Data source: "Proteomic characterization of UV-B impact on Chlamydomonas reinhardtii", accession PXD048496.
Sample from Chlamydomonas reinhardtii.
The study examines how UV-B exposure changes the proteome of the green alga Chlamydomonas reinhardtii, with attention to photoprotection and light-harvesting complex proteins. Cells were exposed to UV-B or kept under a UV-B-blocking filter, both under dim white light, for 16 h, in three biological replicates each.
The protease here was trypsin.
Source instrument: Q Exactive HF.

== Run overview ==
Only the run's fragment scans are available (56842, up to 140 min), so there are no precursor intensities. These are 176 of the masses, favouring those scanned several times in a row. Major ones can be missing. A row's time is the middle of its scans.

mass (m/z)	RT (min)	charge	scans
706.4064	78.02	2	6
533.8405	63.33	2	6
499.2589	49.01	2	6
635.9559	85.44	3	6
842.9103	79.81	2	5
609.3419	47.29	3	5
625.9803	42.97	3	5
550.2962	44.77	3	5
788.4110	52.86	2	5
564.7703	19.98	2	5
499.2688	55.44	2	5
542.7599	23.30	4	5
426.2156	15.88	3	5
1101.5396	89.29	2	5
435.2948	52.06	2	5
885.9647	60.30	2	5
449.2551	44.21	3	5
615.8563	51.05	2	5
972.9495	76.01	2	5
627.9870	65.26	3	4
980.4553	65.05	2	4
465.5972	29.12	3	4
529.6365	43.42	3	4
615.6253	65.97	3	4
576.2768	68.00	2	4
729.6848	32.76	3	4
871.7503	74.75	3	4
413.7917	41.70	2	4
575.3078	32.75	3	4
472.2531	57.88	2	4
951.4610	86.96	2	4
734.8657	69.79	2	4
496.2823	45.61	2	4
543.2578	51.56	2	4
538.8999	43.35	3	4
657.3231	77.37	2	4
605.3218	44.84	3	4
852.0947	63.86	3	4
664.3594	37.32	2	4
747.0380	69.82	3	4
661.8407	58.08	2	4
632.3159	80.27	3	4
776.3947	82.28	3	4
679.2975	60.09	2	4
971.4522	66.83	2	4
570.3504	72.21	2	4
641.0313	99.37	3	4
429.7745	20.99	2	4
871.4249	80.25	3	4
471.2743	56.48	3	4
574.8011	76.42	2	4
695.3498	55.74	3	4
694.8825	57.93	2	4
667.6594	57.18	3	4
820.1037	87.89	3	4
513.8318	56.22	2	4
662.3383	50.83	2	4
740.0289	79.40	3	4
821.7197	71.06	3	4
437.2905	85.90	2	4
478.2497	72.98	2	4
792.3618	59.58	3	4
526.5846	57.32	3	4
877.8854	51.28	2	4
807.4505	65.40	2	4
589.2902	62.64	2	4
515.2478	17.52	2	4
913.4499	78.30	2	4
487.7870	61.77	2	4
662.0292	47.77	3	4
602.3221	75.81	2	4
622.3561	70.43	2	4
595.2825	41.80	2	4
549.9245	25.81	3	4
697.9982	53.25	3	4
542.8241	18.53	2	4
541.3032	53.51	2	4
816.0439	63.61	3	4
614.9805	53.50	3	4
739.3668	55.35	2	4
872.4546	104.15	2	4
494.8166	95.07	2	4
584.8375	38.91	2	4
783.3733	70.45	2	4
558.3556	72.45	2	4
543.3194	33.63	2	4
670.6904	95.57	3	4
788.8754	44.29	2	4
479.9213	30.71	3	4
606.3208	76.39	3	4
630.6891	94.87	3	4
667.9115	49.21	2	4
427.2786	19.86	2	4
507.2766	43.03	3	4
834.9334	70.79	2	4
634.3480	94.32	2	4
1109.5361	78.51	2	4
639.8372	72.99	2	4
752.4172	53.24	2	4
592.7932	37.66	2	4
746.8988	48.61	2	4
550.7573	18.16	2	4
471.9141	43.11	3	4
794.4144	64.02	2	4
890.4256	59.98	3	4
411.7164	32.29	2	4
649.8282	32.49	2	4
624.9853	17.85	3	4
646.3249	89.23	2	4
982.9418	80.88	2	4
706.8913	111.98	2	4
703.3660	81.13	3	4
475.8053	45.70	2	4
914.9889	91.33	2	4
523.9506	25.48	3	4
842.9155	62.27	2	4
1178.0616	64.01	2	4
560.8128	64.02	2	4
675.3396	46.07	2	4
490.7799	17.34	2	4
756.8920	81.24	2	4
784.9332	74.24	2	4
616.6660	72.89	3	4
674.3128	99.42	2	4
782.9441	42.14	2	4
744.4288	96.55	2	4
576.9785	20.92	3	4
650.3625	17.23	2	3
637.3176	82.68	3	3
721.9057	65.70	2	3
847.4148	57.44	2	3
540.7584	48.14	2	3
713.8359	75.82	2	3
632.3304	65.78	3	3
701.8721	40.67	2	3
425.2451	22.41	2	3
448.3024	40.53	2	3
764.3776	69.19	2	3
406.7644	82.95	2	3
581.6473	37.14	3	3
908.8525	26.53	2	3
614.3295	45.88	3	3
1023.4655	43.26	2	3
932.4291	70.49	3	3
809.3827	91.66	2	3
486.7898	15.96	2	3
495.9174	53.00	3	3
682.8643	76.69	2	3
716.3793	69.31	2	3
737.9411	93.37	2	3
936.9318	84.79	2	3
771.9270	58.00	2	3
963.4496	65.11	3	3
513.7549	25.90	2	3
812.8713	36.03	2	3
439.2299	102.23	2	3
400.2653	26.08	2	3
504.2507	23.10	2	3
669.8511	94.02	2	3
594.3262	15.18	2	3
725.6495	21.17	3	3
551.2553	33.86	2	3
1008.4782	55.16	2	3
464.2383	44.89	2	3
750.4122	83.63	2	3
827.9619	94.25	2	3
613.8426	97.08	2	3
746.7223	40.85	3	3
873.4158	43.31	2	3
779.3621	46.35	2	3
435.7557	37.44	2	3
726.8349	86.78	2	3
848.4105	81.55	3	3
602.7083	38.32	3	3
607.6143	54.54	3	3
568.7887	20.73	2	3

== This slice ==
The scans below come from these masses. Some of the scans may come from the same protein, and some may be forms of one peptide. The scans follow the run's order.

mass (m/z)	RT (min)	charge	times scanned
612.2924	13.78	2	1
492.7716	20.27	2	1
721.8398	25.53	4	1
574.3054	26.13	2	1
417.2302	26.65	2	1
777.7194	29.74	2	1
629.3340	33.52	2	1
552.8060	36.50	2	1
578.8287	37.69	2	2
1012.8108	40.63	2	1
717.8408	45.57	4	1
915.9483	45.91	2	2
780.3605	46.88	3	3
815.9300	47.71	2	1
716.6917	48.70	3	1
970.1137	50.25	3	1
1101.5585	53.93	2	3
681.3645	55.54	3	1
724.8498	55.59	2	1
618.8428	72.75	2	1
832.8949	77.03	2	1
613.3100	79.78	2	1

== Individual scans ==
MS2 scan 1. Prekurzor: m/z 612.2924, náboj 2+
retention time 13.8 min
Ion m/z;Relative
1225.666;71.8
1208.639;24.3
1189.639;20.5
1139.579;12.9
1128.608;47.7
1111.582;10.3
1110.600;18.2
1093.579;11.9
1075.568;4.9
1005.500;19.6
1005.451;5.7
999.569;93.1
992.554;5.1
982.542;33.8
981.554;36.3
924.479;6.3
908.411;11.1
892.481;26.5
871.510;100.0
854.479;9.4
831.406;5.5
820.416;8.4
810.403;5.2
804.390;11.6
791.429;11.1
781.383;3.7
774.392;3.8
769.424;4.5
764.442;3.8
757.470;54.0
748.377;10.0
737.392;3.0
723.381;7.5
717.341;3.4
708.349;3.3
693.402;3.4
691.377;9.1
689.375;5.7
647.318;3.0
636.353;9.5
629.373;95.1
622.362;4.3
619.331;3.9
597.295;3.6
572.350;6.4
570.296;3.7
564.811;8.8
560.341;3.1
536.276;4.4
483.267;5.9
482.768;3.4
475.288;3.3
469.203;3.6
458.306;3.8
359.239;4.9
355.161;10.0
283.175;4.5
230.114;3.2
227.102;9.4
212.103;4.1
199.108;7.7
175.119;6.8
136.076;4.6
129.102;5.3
What each peak is:
| m/z | ion |
|---|---|
| 560.341 | y5 |
| 691.377 | y6 +M |
| 820.416 | y7 +E |
| 1005.500 | y9 +GQ |
| 129.102 | y1-H2O |
| 212.103 | b3-CH4SO |
| 469.203 | b5-CH4SO |
Putative peptide: AM(+15.99)GQEMINSVK, fairly confident, 90%

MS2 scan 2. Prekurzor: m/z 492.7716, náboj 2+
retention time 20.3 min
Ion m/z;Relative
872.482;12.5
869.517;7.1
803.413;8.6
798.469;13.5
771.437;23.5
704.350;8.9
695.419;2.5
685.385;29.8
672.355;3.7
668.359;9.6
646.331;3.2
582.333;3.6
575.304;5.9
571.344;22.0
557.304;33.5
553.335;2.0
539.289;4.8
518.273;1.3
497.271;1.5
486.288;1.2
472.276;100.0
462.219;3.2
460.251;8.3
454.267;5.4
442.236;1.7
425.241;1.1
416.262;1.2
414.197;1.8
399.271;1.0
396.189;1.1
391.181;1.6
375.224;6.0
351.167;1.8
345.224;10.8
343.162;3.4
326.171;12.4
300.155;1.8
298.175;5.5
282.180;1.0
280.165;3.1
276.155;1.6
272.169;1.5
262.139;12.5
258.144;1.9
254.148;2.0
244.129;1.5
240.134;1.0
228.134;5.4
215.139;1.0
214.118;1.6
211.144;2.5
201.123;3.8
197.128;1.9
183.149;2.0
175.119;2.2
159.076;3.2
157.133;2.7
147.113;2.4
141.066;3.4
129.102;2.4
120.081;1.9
What each peak is:
| m/z | ion |
|---|---|
| 147.113 | y1 +K |
| 262.139 | y2 +D |
| 375.224 | y3 +L |
| 472.276 | y4 +P |
| 571.344 | y5 +V |
| 685.385 | y6 +N |
| 798.469 | y7 +L |
| 300.155 | b3 +ADL |
| 414.197 | b4 +N |
| 129.102 | y1-H2O |
| 244.129 | y2-H2O |
| 454.267 | y4-H2O |
| 553.335 | y5-H2O |
| 668.359 | y6-NH3 |
| 396.189 | b4-H2O |
| 159.076 | a2 |
| 183.149 | internal-PL-CO |
| 197.128 | internal-VP |
| 211.144 | internal-PL |
| 214.118 | internal-NV |
| 228.134 | internal-LN |
| 326.171 | internal-PLD |
| 343.162 | internal-DLN |
| 425.241 | internal-VPLD |
Putative peptide: ADLNVPLDK, confident, 99%

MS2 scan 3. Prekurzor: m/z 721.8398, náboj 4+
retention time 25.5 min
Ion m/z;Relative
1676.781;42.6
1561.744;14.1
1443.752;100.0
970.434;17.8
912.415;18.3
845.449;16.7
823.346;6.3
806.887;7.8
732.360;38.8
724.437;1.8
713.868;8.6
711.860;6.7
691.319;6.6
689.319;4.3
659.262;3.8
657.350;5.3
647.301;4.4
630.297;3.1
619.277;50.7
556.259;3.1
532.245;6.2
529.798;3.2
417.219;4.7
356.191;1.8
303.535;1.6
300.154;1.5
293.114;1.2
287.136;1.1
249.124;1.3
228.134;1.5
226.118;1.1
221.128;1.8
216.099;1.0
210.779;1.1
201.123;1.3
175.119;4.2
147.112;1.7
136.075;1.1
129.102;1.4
What each peak is:
| m/z | ion |
|---|---|
| 175.119 | y1 +R |
| 417.219 | y3 +QN |
| 532.245 | y4 +D |
| 619.277 | y5 +S |
| 732.360 | y6 +I |
| 845.449 | y7 +L |
| 556.259 | b5 |
| 1561.744 | b14 |
| 1676.781 | b15 +D |
| 912.415 | b16^2 +M(+15.99) |
| 201.123 | internal-VT |
| 228.134 | internal-NI |
Putative peptide: VAM(+15.99)THPLAVTHC(+57.02)NIDM(+15.99)ESLISDQNR, fairly confident, 90%

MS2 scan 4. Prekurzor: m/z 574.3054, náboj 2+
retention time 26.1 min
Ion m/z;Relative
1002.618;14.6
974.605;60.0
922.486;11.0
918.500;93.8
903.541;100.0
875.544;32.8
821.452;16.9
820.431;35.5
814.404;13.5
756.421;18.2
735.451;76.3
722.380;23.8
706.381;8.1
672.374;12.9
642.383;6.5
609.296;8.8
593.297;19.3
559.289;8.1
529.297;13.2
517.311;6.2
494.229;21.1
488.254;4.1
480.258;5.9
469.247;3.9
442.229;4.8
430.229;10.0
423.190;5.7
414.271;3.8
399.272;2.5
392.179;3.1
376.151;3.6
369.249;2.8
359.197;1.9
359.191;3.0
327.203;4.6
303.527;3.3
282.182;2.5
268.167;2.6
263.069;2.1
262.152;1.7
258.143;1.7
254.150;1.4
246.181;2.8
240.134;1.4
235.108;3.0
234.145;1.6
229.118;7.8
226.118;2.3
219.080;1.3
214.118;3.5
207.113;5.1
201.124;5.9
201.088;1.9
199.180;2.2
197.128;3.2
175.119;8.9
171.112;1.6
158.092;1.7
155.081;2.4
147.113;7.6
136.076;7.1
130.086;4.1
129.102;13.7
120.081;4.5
What each peak is:
| m/z | ion |
|---|---|
| 147.113 | y1 +K |
| 423.190 | y3 +M(+15.99)E |
| 494.229 | y4 +A |
| 593.297 | y5 +V |
| 706.381 | y6 +L |
| 820.431 | y7 +N |
| 229.118 | b2 +LD |
| 442.229 | b4 +VN |
| 129.102 | y1-H2O |
| 130.086 | y1-NH3 |
| 258.143 | y2-H2O |
| 359.191 | y3-CH4SO |
| 430.229 | y4-CH4SO |
| 529.297 | y5-CH4SO |
| 642.383 | y6-CH4SO |
| 756.421 | y7-CH4SO |
| 201.124 | a2 |
Putative peptide: LDVNLVAM(+15.99)EK, confident, 99%

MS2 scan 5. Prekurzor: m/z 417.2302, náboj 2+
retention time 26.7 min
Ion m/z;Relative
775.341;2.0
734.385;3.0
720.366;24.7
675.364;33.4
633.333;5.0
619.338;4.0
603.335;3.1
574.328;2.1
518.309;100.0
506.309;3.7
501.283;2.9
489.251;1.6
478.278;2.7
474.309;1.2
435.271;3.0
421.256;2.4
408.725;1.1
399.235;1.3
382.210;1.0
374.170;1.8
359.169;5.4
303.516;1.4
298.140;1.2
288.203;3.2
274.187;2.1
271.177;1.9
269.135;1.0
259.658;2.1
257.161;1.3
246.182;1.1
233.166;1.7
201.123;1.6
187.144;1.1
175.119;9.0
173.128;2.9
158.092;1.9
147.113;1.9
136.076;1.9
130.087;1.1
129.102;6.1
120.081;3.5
What each peak is:
| m/z | ion |
|---|---|
| 175.119 | y1 +R |
| 274.187 | y2 +V |
| 421.256 | y3 +F |
| 518.309 | y4 +P |
| 259.658 | y4^2 |
| 633.333 | y5 +D |
| 720.366 | y6 +S |
| 201.123 | b2 +LS |
| 158.092 | y1-NH3 |
| 257.161 | y2-NH3 |
| 501.283 | y4-NH3 |
| 298.140 | b3-H2O |
| 173.128 | a2 |
| 120.081 | immonium F |
Putative peptide: LSDPFVR, confident, 99%

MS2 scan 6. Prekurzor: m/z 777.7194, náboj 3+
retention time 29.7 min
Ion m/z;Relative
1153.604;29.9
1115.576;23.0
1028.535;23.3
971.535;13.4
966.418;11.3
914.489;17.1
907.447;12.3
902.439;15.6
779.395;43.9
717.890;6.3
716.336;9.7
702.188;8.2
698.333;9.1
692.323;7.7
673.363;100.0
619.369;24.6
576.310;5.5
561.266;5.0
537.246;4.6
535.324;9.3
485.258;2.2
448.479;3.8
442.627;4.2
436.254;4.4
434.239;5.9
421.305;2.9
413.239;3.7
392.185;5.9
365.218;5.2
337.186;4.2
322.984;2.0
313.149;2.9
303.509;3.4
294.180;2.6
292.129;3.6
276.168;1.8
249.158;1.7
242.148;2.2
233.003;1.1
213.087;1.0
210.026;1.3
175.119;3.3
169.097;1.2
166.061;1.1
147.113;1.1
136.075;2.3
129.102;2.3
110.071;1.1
What each peak is:
| m/z | ion |
|---|---|
| 175.119 | y1 +R |
| 276.168 | y2 +T |
| 434.239 | y4 +SA |
| 576.310 | y6 +AA |
| 673.363 | y7 +P |
| 337.186 | y7^2 |
| 914.489 | y10 +GAL |
| 971.535 | y11 +G |
| 1028.535 | y12 +G |
| 1115.576 | y13 +S |
| 902.439 | y21^2 |
| 716.336 | b9 |
| 698.333 | b9-H2O |
| 169.097 | internal-PA |
| 242.148 | internal-GAL |
| 313.149 | internal-PGAS |
Putative peptide: AAGSGALGMPGASSTSGGGALPAASATR, fairly confident, 90%

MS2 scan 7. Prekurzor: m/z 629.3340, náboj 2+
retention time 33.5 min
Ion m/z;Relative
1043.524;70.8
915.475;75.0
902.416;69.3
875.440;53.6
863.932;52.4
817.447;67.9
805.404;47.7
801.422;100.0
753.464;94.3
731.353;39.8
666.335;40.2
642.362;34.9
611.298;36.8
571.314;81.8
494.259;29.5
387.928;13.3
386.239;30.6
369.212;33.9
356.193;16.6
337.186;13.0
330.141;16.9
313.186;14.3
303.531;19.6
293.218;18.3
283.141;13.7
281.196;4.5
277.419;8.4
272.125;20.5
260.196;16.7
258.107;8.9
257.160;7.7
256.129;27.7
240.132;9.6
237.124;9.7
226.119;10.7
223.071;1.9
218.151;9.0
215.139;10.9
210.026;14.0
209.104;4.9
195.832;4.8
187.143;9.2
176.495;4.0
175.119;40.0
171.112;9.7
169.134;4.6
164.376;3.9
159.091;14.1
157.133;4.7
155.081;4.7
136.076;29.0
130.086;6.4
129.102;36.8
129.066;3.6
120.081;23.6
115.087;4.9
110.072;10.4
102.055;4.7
What each peak is:
| m/z | ion |
|---|---|
| 175.119 | y1 +R |
| 801.422 | y6 |
| 915.475 | y7 +N |
| 1043.524 | y8 +Q |
| 215.139 | b2 +TL |
| 187.143 | a2 |
| 356.193 | internal-LQN |
| 102.055 | immonium E |
| 159.091 | immonium W |
Putative peptide: TLQNPTWLER, fairly confident, 90%

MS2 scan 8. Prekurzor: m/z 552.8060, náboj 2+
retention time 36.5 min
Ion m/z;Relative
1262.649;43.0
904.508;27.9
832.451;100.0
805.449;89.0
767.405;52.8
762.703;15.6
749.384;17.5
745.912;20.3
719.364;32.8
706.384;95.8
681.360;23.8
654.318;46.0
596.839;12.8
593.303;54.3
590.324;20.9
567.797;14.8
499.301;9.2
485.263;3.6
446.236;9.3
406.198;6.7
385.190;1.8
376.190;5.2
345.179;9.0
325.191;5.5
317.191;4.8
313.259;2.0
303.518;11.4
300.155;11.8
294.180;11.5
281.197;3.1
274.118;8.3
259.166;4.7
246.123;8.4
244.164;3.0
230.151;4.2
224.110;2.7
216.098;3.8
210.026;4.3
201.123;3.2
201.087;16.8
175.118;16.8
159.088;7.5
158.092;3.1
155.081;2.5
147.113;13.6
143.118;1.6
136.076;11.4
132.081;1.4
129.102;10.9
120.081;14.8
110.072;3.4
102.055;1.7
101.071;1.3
What each peak is:
| m/z | ion |
|---|---|
| 175.118 | y1 +R |
| 317.191 | y3 +AA |
| 446.236 | y4 +E |
| 593.303 | y5 +F |
| 706.384 | y6 +I |
| 805.449 | y7 +V |
| 904.508 | y8 +V |
| 201.087 | b2 +AE |
| 300.155 | b3 +V |
| 158.092 | y1-NH3 |
| 345.179 | y6-NH3^2 |
| 102.055 | immonium E |
| 120.081 | immonium F |
Putative peptide: AEVVIFEAAR, confident, 99%

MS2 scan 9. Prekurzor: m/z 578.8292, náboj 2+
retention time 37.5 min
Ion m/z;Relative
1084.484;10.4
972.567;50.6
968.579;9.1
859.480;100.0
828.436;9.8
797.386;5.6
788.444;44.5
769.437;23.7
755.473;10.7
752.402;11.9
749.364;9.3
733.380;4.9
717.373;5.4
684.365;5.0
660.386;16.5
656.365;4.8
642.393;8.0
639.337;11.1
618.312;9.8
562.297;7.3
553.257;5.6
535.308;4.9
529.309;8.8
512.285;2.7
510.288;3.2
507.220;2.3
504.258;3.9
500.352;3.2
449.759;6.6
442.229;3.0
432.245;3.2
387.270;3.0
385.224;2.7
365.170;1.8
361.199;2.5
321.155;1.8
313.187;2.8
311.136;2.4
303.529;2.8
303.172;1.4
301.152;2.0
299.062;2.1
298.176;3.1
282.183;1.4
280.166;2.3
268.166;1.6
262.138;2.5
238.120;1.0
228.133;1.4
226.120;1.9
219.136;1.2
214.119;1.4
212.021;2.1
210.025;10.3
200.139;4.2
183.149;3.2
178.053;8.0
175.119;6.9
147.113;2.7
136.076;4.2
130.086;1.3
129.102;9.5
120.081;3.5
What each peak is:
| m/z | ion |
|---|---|
| 175.119 | y1 +R |
| 387.270 | y3 +LV |
| 500.352 | y4 +L |
| 660.386 | y5 +C(+57.02) |
| 788.444 | y6 +Q |
| 859.480 | y7 +A |
| 972.567 | y8 +L |
| 535.308 | y9^2 +P |
| 298.176 | b3 +SPL |
| 280.166 | b3-H2O |
| 282.183 | internal-PLA |
| 313.187 | internal-LAQ |
Putative peptide: SPLAQC(+57.02)LLVR, confident, 99%
Another precursor seems to contribute: SVGGVLLPASVR, charge 2, m/z 577.85; its peaks: b4 301.152, y5 529.309, y6 642.393, y7 755.473

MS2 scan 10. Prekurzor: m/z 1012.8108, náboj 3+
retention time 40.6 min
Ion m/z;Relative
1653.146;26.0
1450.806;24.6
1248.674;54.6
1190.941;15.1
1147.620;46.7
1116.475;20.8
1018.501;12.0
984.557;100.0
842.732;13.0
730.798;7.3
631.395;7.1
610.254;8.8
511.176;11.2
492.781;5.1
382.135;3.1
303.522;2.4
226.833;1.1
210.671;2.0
What each peak is:
| m/z | ion |
|---|---|
| 631.395 | y6 |
| 984.557 | y9 +PQQ |
| 492.781 | y9^2 |
| 1147.620 | y10 +Y |
| 1248.674 | y11 +T |
| 382.135 | b3 +(+42.01)-SDH |
| 511.176 | b4 +E |
| 610.254 | b5 +V |
| 730.798 | b13^2 |
Putative peptide: (+42.01)-SDHEVETFESADAGASLTYPQQAGTVRK, fairly confident, 90%

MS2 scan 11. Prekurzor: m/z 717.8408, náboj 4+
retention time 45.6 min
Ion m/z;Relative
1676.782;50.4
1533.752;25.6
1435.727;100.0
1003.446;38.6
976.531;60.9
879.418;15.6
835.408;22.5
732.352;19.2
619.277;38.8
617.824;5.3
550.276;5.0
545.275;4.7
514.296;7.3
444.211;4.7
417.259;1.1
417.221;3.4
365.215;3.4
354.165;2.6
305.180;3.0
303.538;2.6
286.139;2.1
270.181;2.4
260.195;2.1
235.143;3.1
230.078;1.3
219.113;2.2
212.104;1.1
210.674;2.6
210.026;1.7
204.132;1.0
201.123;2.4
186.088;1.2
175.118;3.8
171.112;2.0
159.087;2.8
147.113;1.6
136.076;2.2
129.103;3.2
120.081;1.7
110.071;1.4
What each peak is:
| m/z | ion |
|---|---|
| 175.118 | y1 +R |
| 417.221 | y3 +QN |
| 619.277 | y5 +SD |
| 171.112 | b2 +VA |
| 1676.782 | b15 |
| 1003.446 | b18-H2O^2 |
| 110.071 | immonium H |
Putative peptide: VAM(+15.99)THPLAVTHC(+57.02)NIDMESLISDQNR, tentative, 45%; VAMTHPLAVTHC(+57.02)NIDM(+15.99)ESLISDQNR, tentative, 45%

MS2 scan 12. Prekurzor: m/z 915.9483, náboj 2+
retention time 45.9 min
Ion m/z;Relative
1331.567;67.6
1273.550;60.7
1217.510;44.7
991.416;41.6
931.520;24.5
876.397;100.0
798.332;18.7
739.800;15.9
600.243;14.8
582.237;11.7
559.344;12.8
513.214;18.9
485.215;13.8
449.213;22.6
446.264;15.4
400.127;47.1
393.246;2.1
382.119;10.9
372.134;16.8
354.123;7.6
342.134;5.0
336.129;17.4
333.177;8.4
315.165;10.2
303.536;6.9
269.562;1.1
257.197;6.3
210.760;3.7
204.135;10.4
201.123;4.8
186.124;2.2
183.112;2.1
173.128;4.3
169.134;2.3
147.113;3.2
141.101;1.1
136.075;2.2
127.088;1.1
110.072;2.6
What each peak is:
| m/z | ion |
|---|---|
| 147.113 | y1 +K |
| 204.135 | y2 +G |
| 333.177 | y3 +E |
| 446.264 | y4 +L |
| 559.344 | y5 +L |
| 400.127 | b3 +(+27.99)-M(+15.99)SH |
| 513.214 | b4 +I |
| 600.243 | b5 +S |
| 186.124 | y2-H2O |
| 315.165 | y3-H2O |
| 336.129 | b3-CH4SO |
| 382.119 | b3-H2O |
| 449.213 | b4-CH4SO |
| 582.237 | b5-H2O |
| 372.134 | a3 |
| 485.215 | a4 |
| 110.072 | immonium H |
Putative peptide: (+27.99)-M(+15.99)SHISTGGGASLELLEGK, doubtful, 35%

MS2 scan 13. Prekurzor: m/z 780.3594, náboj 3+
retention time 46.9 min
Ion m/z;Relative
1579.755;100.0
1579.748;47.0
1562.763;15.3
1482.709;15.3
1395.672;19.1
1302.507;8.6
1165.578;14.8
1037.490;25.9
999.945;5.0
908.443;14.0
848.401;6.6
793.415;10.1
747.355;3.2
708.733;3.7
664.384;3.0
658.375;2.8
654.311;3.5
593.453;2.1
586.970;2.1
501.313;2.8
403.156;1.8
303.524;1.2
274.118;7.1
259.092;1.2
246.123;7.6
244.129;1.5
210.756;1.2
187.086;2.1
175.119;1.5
What each peak is:
| m/z | ion |
|---|---|
| 175.119 | y1 +R |
| 501.313 | y5 |
| 664.384 | y6 +Y |
| 793.415 | y7 +E |
| 908.443 | y8 +D |
| 1037.490 | y9 +E |
| 1165.578 | y10 +K |
| 1395.672 | y12 +TE |
| 1482.709 | y13 +S |
| 1579.755 | y14 +P |
| 274.118 | b2 +SW |
| 403.156 | b3 +E |
| 246.123 | a2 |
| 259.092 | internal-EE |
Putative peptide: SWEELDPSTEKEDEYGLGVR, confident, 99%

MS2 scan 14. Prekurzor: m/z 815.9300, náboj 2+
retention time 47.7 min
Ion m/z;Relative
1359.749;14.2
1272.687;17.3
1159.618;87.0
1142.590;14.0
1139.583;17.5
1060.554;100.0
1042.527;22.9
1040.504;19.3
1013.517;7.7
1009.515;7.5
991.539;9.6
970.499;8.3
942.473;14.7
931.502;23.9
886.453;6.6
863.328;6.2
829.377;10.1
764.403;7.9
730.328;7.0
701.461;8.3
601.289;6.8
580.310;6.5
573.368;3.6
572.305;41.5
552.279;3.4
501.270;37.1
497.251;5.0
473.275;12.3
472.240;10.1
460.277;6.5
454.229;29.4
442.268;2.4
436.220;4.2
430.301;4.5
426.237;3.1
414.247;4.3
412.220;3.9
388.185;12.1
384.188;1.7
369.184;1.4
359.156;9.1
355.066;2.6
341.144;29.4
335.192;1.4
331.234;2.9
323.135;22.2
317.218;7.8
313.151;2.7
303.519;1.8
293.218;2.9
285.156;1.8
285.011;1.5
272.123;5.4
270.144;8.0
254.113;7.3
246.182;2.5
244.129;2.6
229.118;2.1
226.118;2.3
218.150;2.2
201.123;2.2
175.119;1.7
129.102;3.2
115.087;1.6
What each peak is:
| m/z | ion |
|---|---|
| 218.150 | y2 +AK |
| 331.234 | y3 +L |
| 460.277 | y4 +E |
| 573.368 | y5 +I |
| 701.461 | y6 +K |
| 931.502 | y8 +DD |
| 1060.554 | y9 +E |
| 1159.618 | y10 +V |
| 580.310 | y10^2 |
| 1272.687 | y11 +L |
| 1359.749 | y12 +S |
| 272.123 | b3 +(+27.99)-VGS |
| 359.156 | b4 +S |
| 472.240 | b5 +L |
| 129.102 | y1-H2O |
| 201.123 | y2-NH3 |
| 442.268 | y4-H2O |
| 1042.527 | y9-H2O |
| 1142.590 | y10-NH3 |
| 254.113 | b3-H2O |
| 341.144 | b4-H2O |
| 454.229 | b5-H2O |
| 1040.504 | b10-H2O |
| 244.129 | a3 |
| 229.118 | internal-VE |
Putative peptide: (+27.99)-VGSSLVEDDKIELAK, fairly confident, 90%

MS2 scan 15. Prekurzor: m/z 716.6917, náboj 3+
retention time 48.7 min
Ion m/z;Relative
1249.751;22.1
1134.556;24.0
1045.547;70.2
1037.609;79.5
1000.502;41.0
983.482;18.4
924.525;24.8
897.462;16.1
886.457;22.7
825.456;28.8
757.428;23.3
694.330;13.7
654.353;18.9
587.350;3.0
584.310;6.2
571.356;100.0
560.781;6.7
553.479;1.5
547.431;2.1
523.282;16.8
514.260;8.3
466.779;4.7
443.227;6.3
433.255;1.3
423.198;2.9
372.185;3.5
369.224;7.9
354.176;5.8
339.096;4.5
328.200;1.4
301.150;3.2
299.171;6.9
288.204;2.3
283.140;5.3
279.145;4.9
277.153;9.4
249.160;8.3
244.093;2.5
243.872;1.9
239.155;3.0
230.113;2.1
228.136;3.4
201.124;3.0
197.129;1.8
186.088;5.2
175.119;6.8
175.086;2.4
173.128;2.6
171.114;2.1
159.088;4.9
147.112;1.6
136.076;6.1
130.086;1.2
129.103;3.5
What each peak is:
| m/z | ion |
|---|---|
| 175.119 | y1 +R |
| 288.204 | y2 +L |
| 571.356 | y5 +PSV |
| 757.428 | y7 +AD |
| 886.457 | y8 +E |
| 1000.502 | y9 +N |
| 230.113 | b3 +AAS |
| 301.150 | b4 +A |
| 372.185 | b5 +A |
| 443.227 | b6 +A |
| 514.260 | b7 +A |
| 983.482 | y9-NH3 |
| 283.140 | b4-H2O |
| 354.176 | b5-H2O |
| 136.076 | immonium Y |
Putative peptide: AASAAAAAGTEYLNEADPSVLR, confident, 99%

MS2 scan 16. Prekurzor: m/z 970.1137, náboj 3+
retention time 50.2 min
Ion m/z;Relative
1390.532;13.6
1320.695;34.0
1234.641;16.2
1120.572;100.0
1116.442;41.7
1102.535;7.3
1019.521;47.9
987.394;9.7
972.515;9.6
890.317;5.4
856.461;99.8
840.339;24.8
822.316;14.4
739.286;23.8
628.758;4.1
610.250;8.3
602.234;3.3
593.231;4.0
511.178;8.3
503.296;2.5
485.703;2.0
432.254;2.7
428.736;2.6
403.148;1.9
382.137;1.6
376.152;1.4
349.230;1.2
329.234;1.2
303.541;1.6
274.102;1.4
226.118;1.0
Against scan 10, the neutral mass is about 128.09 Da lighter. Shared peaks include that scan's b3, b4 and b5. Shifted by that mass, divided by the ion's charge: that scan's y6 to 503.296 (y5 here), y9 to 856.461 (y8 here), y9^2 to 428.736 (y8^2 here), y10 to 1019.521 (y9 here), y11 to 1120.572 (y10 here).
What each peak is:
| m/z | ion |
|---|---|
| 432.254 | y4 |
| 503.296 | y5 +A |
| 856.461 | y8 +PQQ |
| 428.736 | y8^2 |
| 1019.521 | y9 +Y |
| 1120.572 | y10 +T |
| 1320.695 | y12 +SL |
| 382.137 | b3 +(+42.01)-SDH |
| 511.178 | b4 +E |
| 610.250 | b5 +V |
| 739.286 | b6 +E |
| 840.339 | b7 +T |
| 987.394 | b8 +F |
| 1116.442 | b9 +E |
| 602.234 | b10^2 +S |
| 822.316 | b7-H2O |
| 593.231 | b10-H2O^2 |
| 628.758 | b11-H2O^2 |
| 226.118 | internal-PQ |
| 274.102 | internal-SAD |
| 403.148 | internal-ESAD |
Putative peptide: (+42.01)-SDHEVETFESADAGASLTYPQQAGTVR, confident, 99%

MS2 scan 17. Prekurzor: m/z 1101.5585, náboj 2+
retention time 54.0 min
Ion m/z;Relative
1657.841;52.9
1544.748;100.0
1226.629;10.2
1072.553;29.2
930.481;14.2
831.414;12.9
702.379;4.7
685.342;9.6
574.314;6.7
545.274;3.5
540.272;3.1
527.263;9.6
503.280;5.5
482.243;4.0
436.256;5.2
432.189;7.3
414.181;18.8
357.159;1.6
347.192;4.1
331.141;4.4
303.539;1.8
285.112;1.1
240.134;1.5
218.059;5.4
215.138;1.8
What each peak is:
| m/z | ion |
|---|---|
| 347.192 | y3 +AEK |
| 503.280 | y5 +GV |
| 574.314 | y6 +A |
| 702.379 | y7 +Q |
| 831.414 | y8 +E |
| 930.481 | y9 +V |
| 1072.553 | y11 +AA |
| 1544.748 | y17 |
| 1657.841 | y18 +I |
| 218.059 | b2 +GC(+57.02) |
| 331.141 | b3 +I |
| 432.189 | b4 +T |
| 545.274 | b5 +I |
| 685.342 | y7-NH3 |
| 414.181 | b4-H2O |
| 527.263 | b5-H2O |
| 215.138 | internal-IT |
Putative peptide: GC(+57.02)ITIIGGGDSVAAVEQAGVAEK, confident, 99%

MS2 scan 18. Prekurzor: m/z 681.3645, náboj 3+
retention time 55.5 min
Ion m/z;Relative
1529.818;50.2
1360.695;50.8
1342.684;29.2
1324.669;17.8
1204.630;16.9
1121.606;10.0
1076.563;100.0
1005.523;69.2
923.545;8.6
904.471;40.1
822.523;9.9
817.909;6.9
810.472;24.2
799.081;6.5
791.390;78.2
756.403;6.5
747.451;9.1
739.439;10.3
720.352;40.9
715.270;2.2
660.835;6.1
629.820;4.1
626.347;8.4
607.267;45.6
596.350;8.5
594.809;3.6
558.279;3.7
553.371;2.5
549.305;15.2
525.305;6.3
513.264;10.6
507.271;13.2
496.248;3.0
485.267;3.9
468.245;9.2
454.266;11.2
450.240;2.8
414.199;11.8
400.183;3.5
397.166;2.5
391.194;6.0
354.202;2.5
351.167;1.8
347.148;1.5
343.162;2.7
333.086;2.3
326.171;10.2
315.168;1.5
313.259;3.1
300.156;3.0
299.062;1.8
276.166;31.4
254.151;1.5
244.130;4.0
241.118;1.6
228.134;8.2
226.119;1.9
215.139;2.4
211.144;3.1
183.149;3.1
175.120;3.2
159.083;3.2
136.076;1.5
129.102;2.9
Against scan 2, this peptide measures about 1057.54 Da heavier. Recurring here: scan 2's b3 and b4. Moved by the same mass: that scan's y4 to 1529.818 (y14 here).
What each peak is:
| m/z | ion |
|---|---|
| 175.120 | y1 +R |
| 276.166 | y2 +T |
| 391.194 | y3 +D |
| 607.267 | y5 +TD |
| 720.352 | y6 +I |
| 791.390 | y7 +A |
| 904.471 | y8 +L |
| 1005.523 | y9 +T |
| 1076.563 | y10 +A |
| 1529.818 | y14 |
| 300.156 | b3 +ADL |
| 414.199 | b4 +N |
| 513.264 | b5 +V |
| 626.347 | b12^2 |
| 756.403 | y14-H2O^2 |
| 397.166 | b4-NH3 |
| 496.248 | b5-NH3 |
| 183.149 | internal-PL-CO |
| 211.144 | internal-PL |
| 215.139 | internal-TL |
| 228.134 | internal-LN |
| 244.130 | internal-DK |
| 315.168 | internal-DKA |
| 326.171 | internal-PLD |
| 343.162 | internal-DLN |
| 454.266 | internal-PLDK |
| 525.305 | internal-PLDKA |
Putative peptide: ADLNVPLDKATLAITDDTR, confident, 99%

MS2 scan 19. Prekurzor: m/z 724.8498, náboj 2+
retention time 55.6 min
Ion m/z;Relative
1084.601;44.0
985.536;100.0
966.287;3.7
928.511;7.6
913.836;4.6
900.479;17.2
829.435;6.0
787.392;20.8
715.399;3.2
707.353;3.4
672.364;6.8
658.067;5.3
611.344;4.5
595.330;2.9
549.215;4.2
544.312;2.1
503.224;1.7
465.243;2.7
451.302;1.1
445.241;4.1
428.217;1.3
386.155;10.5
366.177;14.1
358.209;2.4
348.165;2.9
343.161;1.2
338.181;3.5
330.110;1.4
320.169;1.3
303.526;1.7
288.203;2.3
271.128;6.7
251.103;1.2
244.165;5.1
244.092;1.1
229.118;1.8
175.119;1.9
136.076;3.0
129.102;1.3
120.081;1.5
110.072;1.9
What each peak is:
| m/z | ion |
|---|---|
| 244.165 | y2 +PK |
| 358.209 | y3 +N |
| 445.241 | y4 +S |
| 544.312 | y5 +V |
| 672.364 | y7 +GA |
| 787.392 | y8 +D |
| 900.479 | y9 +L |
| 271.128 | b2 +(+27.99)-EL |
| 386.155 | b3 +D |
| 549.215 | b4 +Y |
| 129.102 | y1-H2O |
| 428.217 | y4-NH3 |
| 244.092 | internal-DGA |
| 343.161 | internal-DGAV |
| 136.076 | immonium Y |
Putative peptide: (+27.99)-ELDYLDGAVSNPK, fairly confident, 90%

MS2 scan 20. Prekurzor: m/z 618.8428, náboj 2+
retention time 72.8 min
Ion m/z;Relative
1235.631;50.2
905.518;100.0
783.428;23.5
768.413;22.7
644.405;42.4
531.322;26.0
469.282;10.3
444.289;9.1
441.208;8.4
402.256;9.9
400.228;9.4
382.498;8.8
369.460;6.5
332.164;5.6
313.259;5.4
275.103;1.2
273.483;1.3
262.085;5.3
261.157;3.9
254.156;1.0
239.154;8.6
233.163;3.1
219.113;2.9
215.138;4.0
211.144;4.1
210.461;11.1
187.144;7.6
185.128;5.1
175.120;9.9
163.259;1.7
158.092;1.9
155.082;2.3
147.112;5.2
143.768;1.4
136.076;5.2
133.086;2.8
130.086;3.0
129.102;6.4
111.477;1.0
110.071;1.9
What each peak is:
| m/z | ion |
|---|---|
| 175.120 | y1 +R |
| 444.289 | y4 +GVL |
| 531.322 | y5 +S |
| 644.405 | y6 +L |
| 905.518 | y8 +NF |
| 185.128 | b2 +AL |
| 332.164 | b3 +M(+15.99) |
| 158.092 | y1-NH3 |
| 233.163 | internal-FL-CO |
| 261.157 | internal-FL |
| 262.085 | internal-M(+15.99)N |
Putative peptide: ALM(+15.99)NFLSGVLR, confident, 99%

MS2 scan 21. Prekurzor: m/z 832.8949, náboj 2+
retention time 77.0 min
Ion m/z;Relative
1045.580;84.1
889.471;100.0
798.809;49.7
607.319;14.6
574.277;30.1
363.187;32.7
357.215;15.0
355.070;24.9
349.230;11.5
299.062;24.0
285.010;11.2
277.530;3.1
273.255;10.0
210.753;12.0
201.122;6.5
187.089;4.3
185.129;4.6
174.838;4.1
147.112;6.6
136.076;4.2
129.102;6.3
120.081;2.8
What each peak is: none
Putative peptide: not identified

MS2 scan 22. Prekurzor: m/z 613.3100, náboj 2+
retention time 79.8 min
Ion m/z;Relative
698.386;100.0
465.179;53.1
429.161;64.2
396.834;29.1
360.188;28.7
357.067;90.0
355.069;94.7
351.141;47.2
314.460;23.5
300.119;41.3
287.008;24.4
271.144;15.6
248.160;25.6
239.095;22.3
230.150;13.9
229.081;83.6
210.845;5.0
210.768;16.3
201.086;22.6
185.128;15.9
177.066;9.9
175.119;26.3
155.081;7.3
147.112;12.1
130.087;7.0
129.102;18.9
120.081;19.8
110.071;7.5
What each peak is:
| m/z | ion |
|---|---|
| 147.112 | y1 +K |
| 248.160 | y2 +T |
| 698.386 | y6 |
| 229.081 | b2 +(+27.99)-EA |
| 300.119 | b3 +A |
| 429.161 | b4 +E |
| 129.102 | y1-H2O |
| 130.087 | y1-NH3 |
| 230.150 | y2-H2O |
| 201.086 | a2 |
| 120.081 | immonium F |
Putative peptide: (+27.99)-EAAEVFFGVTK, fairly confident, 90%

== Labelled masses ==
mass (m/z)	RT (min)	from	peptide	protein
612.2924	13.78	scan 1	AM(+15.99)GQEMINSVK	Eukaryotic translation initiation factor 5A (A8I297)
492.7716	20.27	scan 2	ADLNVPLDK	Phosphoglycerate kinase, chloroplastic (P41758)
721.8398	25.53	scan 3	VAM(+15.99)THPLAVTHC(+57.02)NIDM(+15.99)ESLISDQNR	Coatomer subunit gamma (A0A2K3DRN1)
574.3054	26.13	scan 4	LDVNLVAM(+15.99)EK	Coatomer subunit gamma (A0A2K3DRN1)
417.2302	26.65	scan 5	LSDPFVR	Saccharopine dehydrogenase NADP binding domain-containing protein (A8JF72)
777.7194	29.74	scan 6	AAGSGALGMPGASSTSGGGALPAASATR	Coatomer subunit gamma (A0A2K3DRN1)
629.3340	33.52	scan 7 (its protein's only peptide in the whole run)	TLQNPTWLER	Amine oxidase domain-containing protein (A0A2K3CUP7) (rests on one peptide)
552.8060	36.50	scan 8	AEVVIFEAAR	Coatomer subunit gamma (A0A2K3DRN1)
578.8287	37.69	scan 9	SPLAQC(+57.02)LLVR	Coatomer subunit gamma (A0A2K3DRN1)
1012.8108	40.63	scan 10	(+42.01)-SDHEVETFESADAGASLTYPQQAGTVRK	Eukaryotic translation initiation factor 5A (A8I297)
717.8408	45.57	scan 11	VAM(+15.99)THPLAVTHC(+57.02)NIDMESLISDQNR (site uncertain)	Coatomer subunit gamma (A0A2K3DRN1)
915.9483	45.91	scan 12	(+27.99)-M(+15.99)SHISTGGGASLELLEGK (only a guess)	Phosphoglycerate kinase, chloroplastic (P41758), if the peptide is right
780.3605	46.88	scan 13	SWEELDPSTEKEDEYGLGVR	Coatomer subunit gamma (A0A2K3DRN1)
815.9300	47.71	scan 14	(+27.99)-VGSSLVEDDKIELAK	Phosphoglycerate kinase, chloroplastic (P41758)
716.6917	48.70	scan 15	AASAAAAAGTEYLNEADPSVLR	Cytochrome P450 (A0A2K3DHB8)
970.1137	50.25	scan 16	(+42.01)-SDHEVETFESADAGASLTYPQQAGTVR	Eukaryotic translation initiation factor 5A (A8I297)
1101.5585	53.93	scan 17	GC(+57.02)ITIIGGGDSVAAVEQAGVAEK	Phosphoglycerate kinase, chloroplastic (P41758)
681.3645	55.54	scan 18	ADLNVPLDKATLAITDDTR	Phosphoglycerate kinase, chloroplastic (P41758)
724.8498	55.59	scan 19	(+27.99)-ELDYLDGAVSNPK	Phosphoglycerate kinase, chloroplastic (P41758)
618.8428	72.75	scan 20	ALM(+15.99)NFLSGVLR	Coatomer subunit gamma (A0A2K3DRN1)
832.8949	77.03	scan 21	unassigned	-
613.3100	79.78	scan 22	(+27.99)-EAAEVFFGVTK	Coatomer subunit gamma (A0A2K3DRN1)

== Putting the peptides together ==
- Scans 1, 10 and 16: 3 peptides of Eukaryotic translation initiation factor 5A (CHLRE_02g097400v5, A8I297). These scans cover residues 2-29 and 148-158 of its 165 residues.
- Scans 2, 14, 17, 18 and 19: 5 peptides of Phosphoglycerate kinase, chloroplastic (P41758). These scans cover residues 82-100, 239-251, 298-312 and 410-432 of its 461 residues. Scan 12 may belong here too.
- Scans 3, 4, 6, 8, 9, 11, 13, 20 and 22: 8 peptides of Coatomer subunit gamma (CHLRE_06g310750v5, A0A2K3DRN1). These scans cover residues 77-87, 237-246, 278-287, 329-353, 411-421, 564-573, 601-628 and 796-815 of its 899 residues.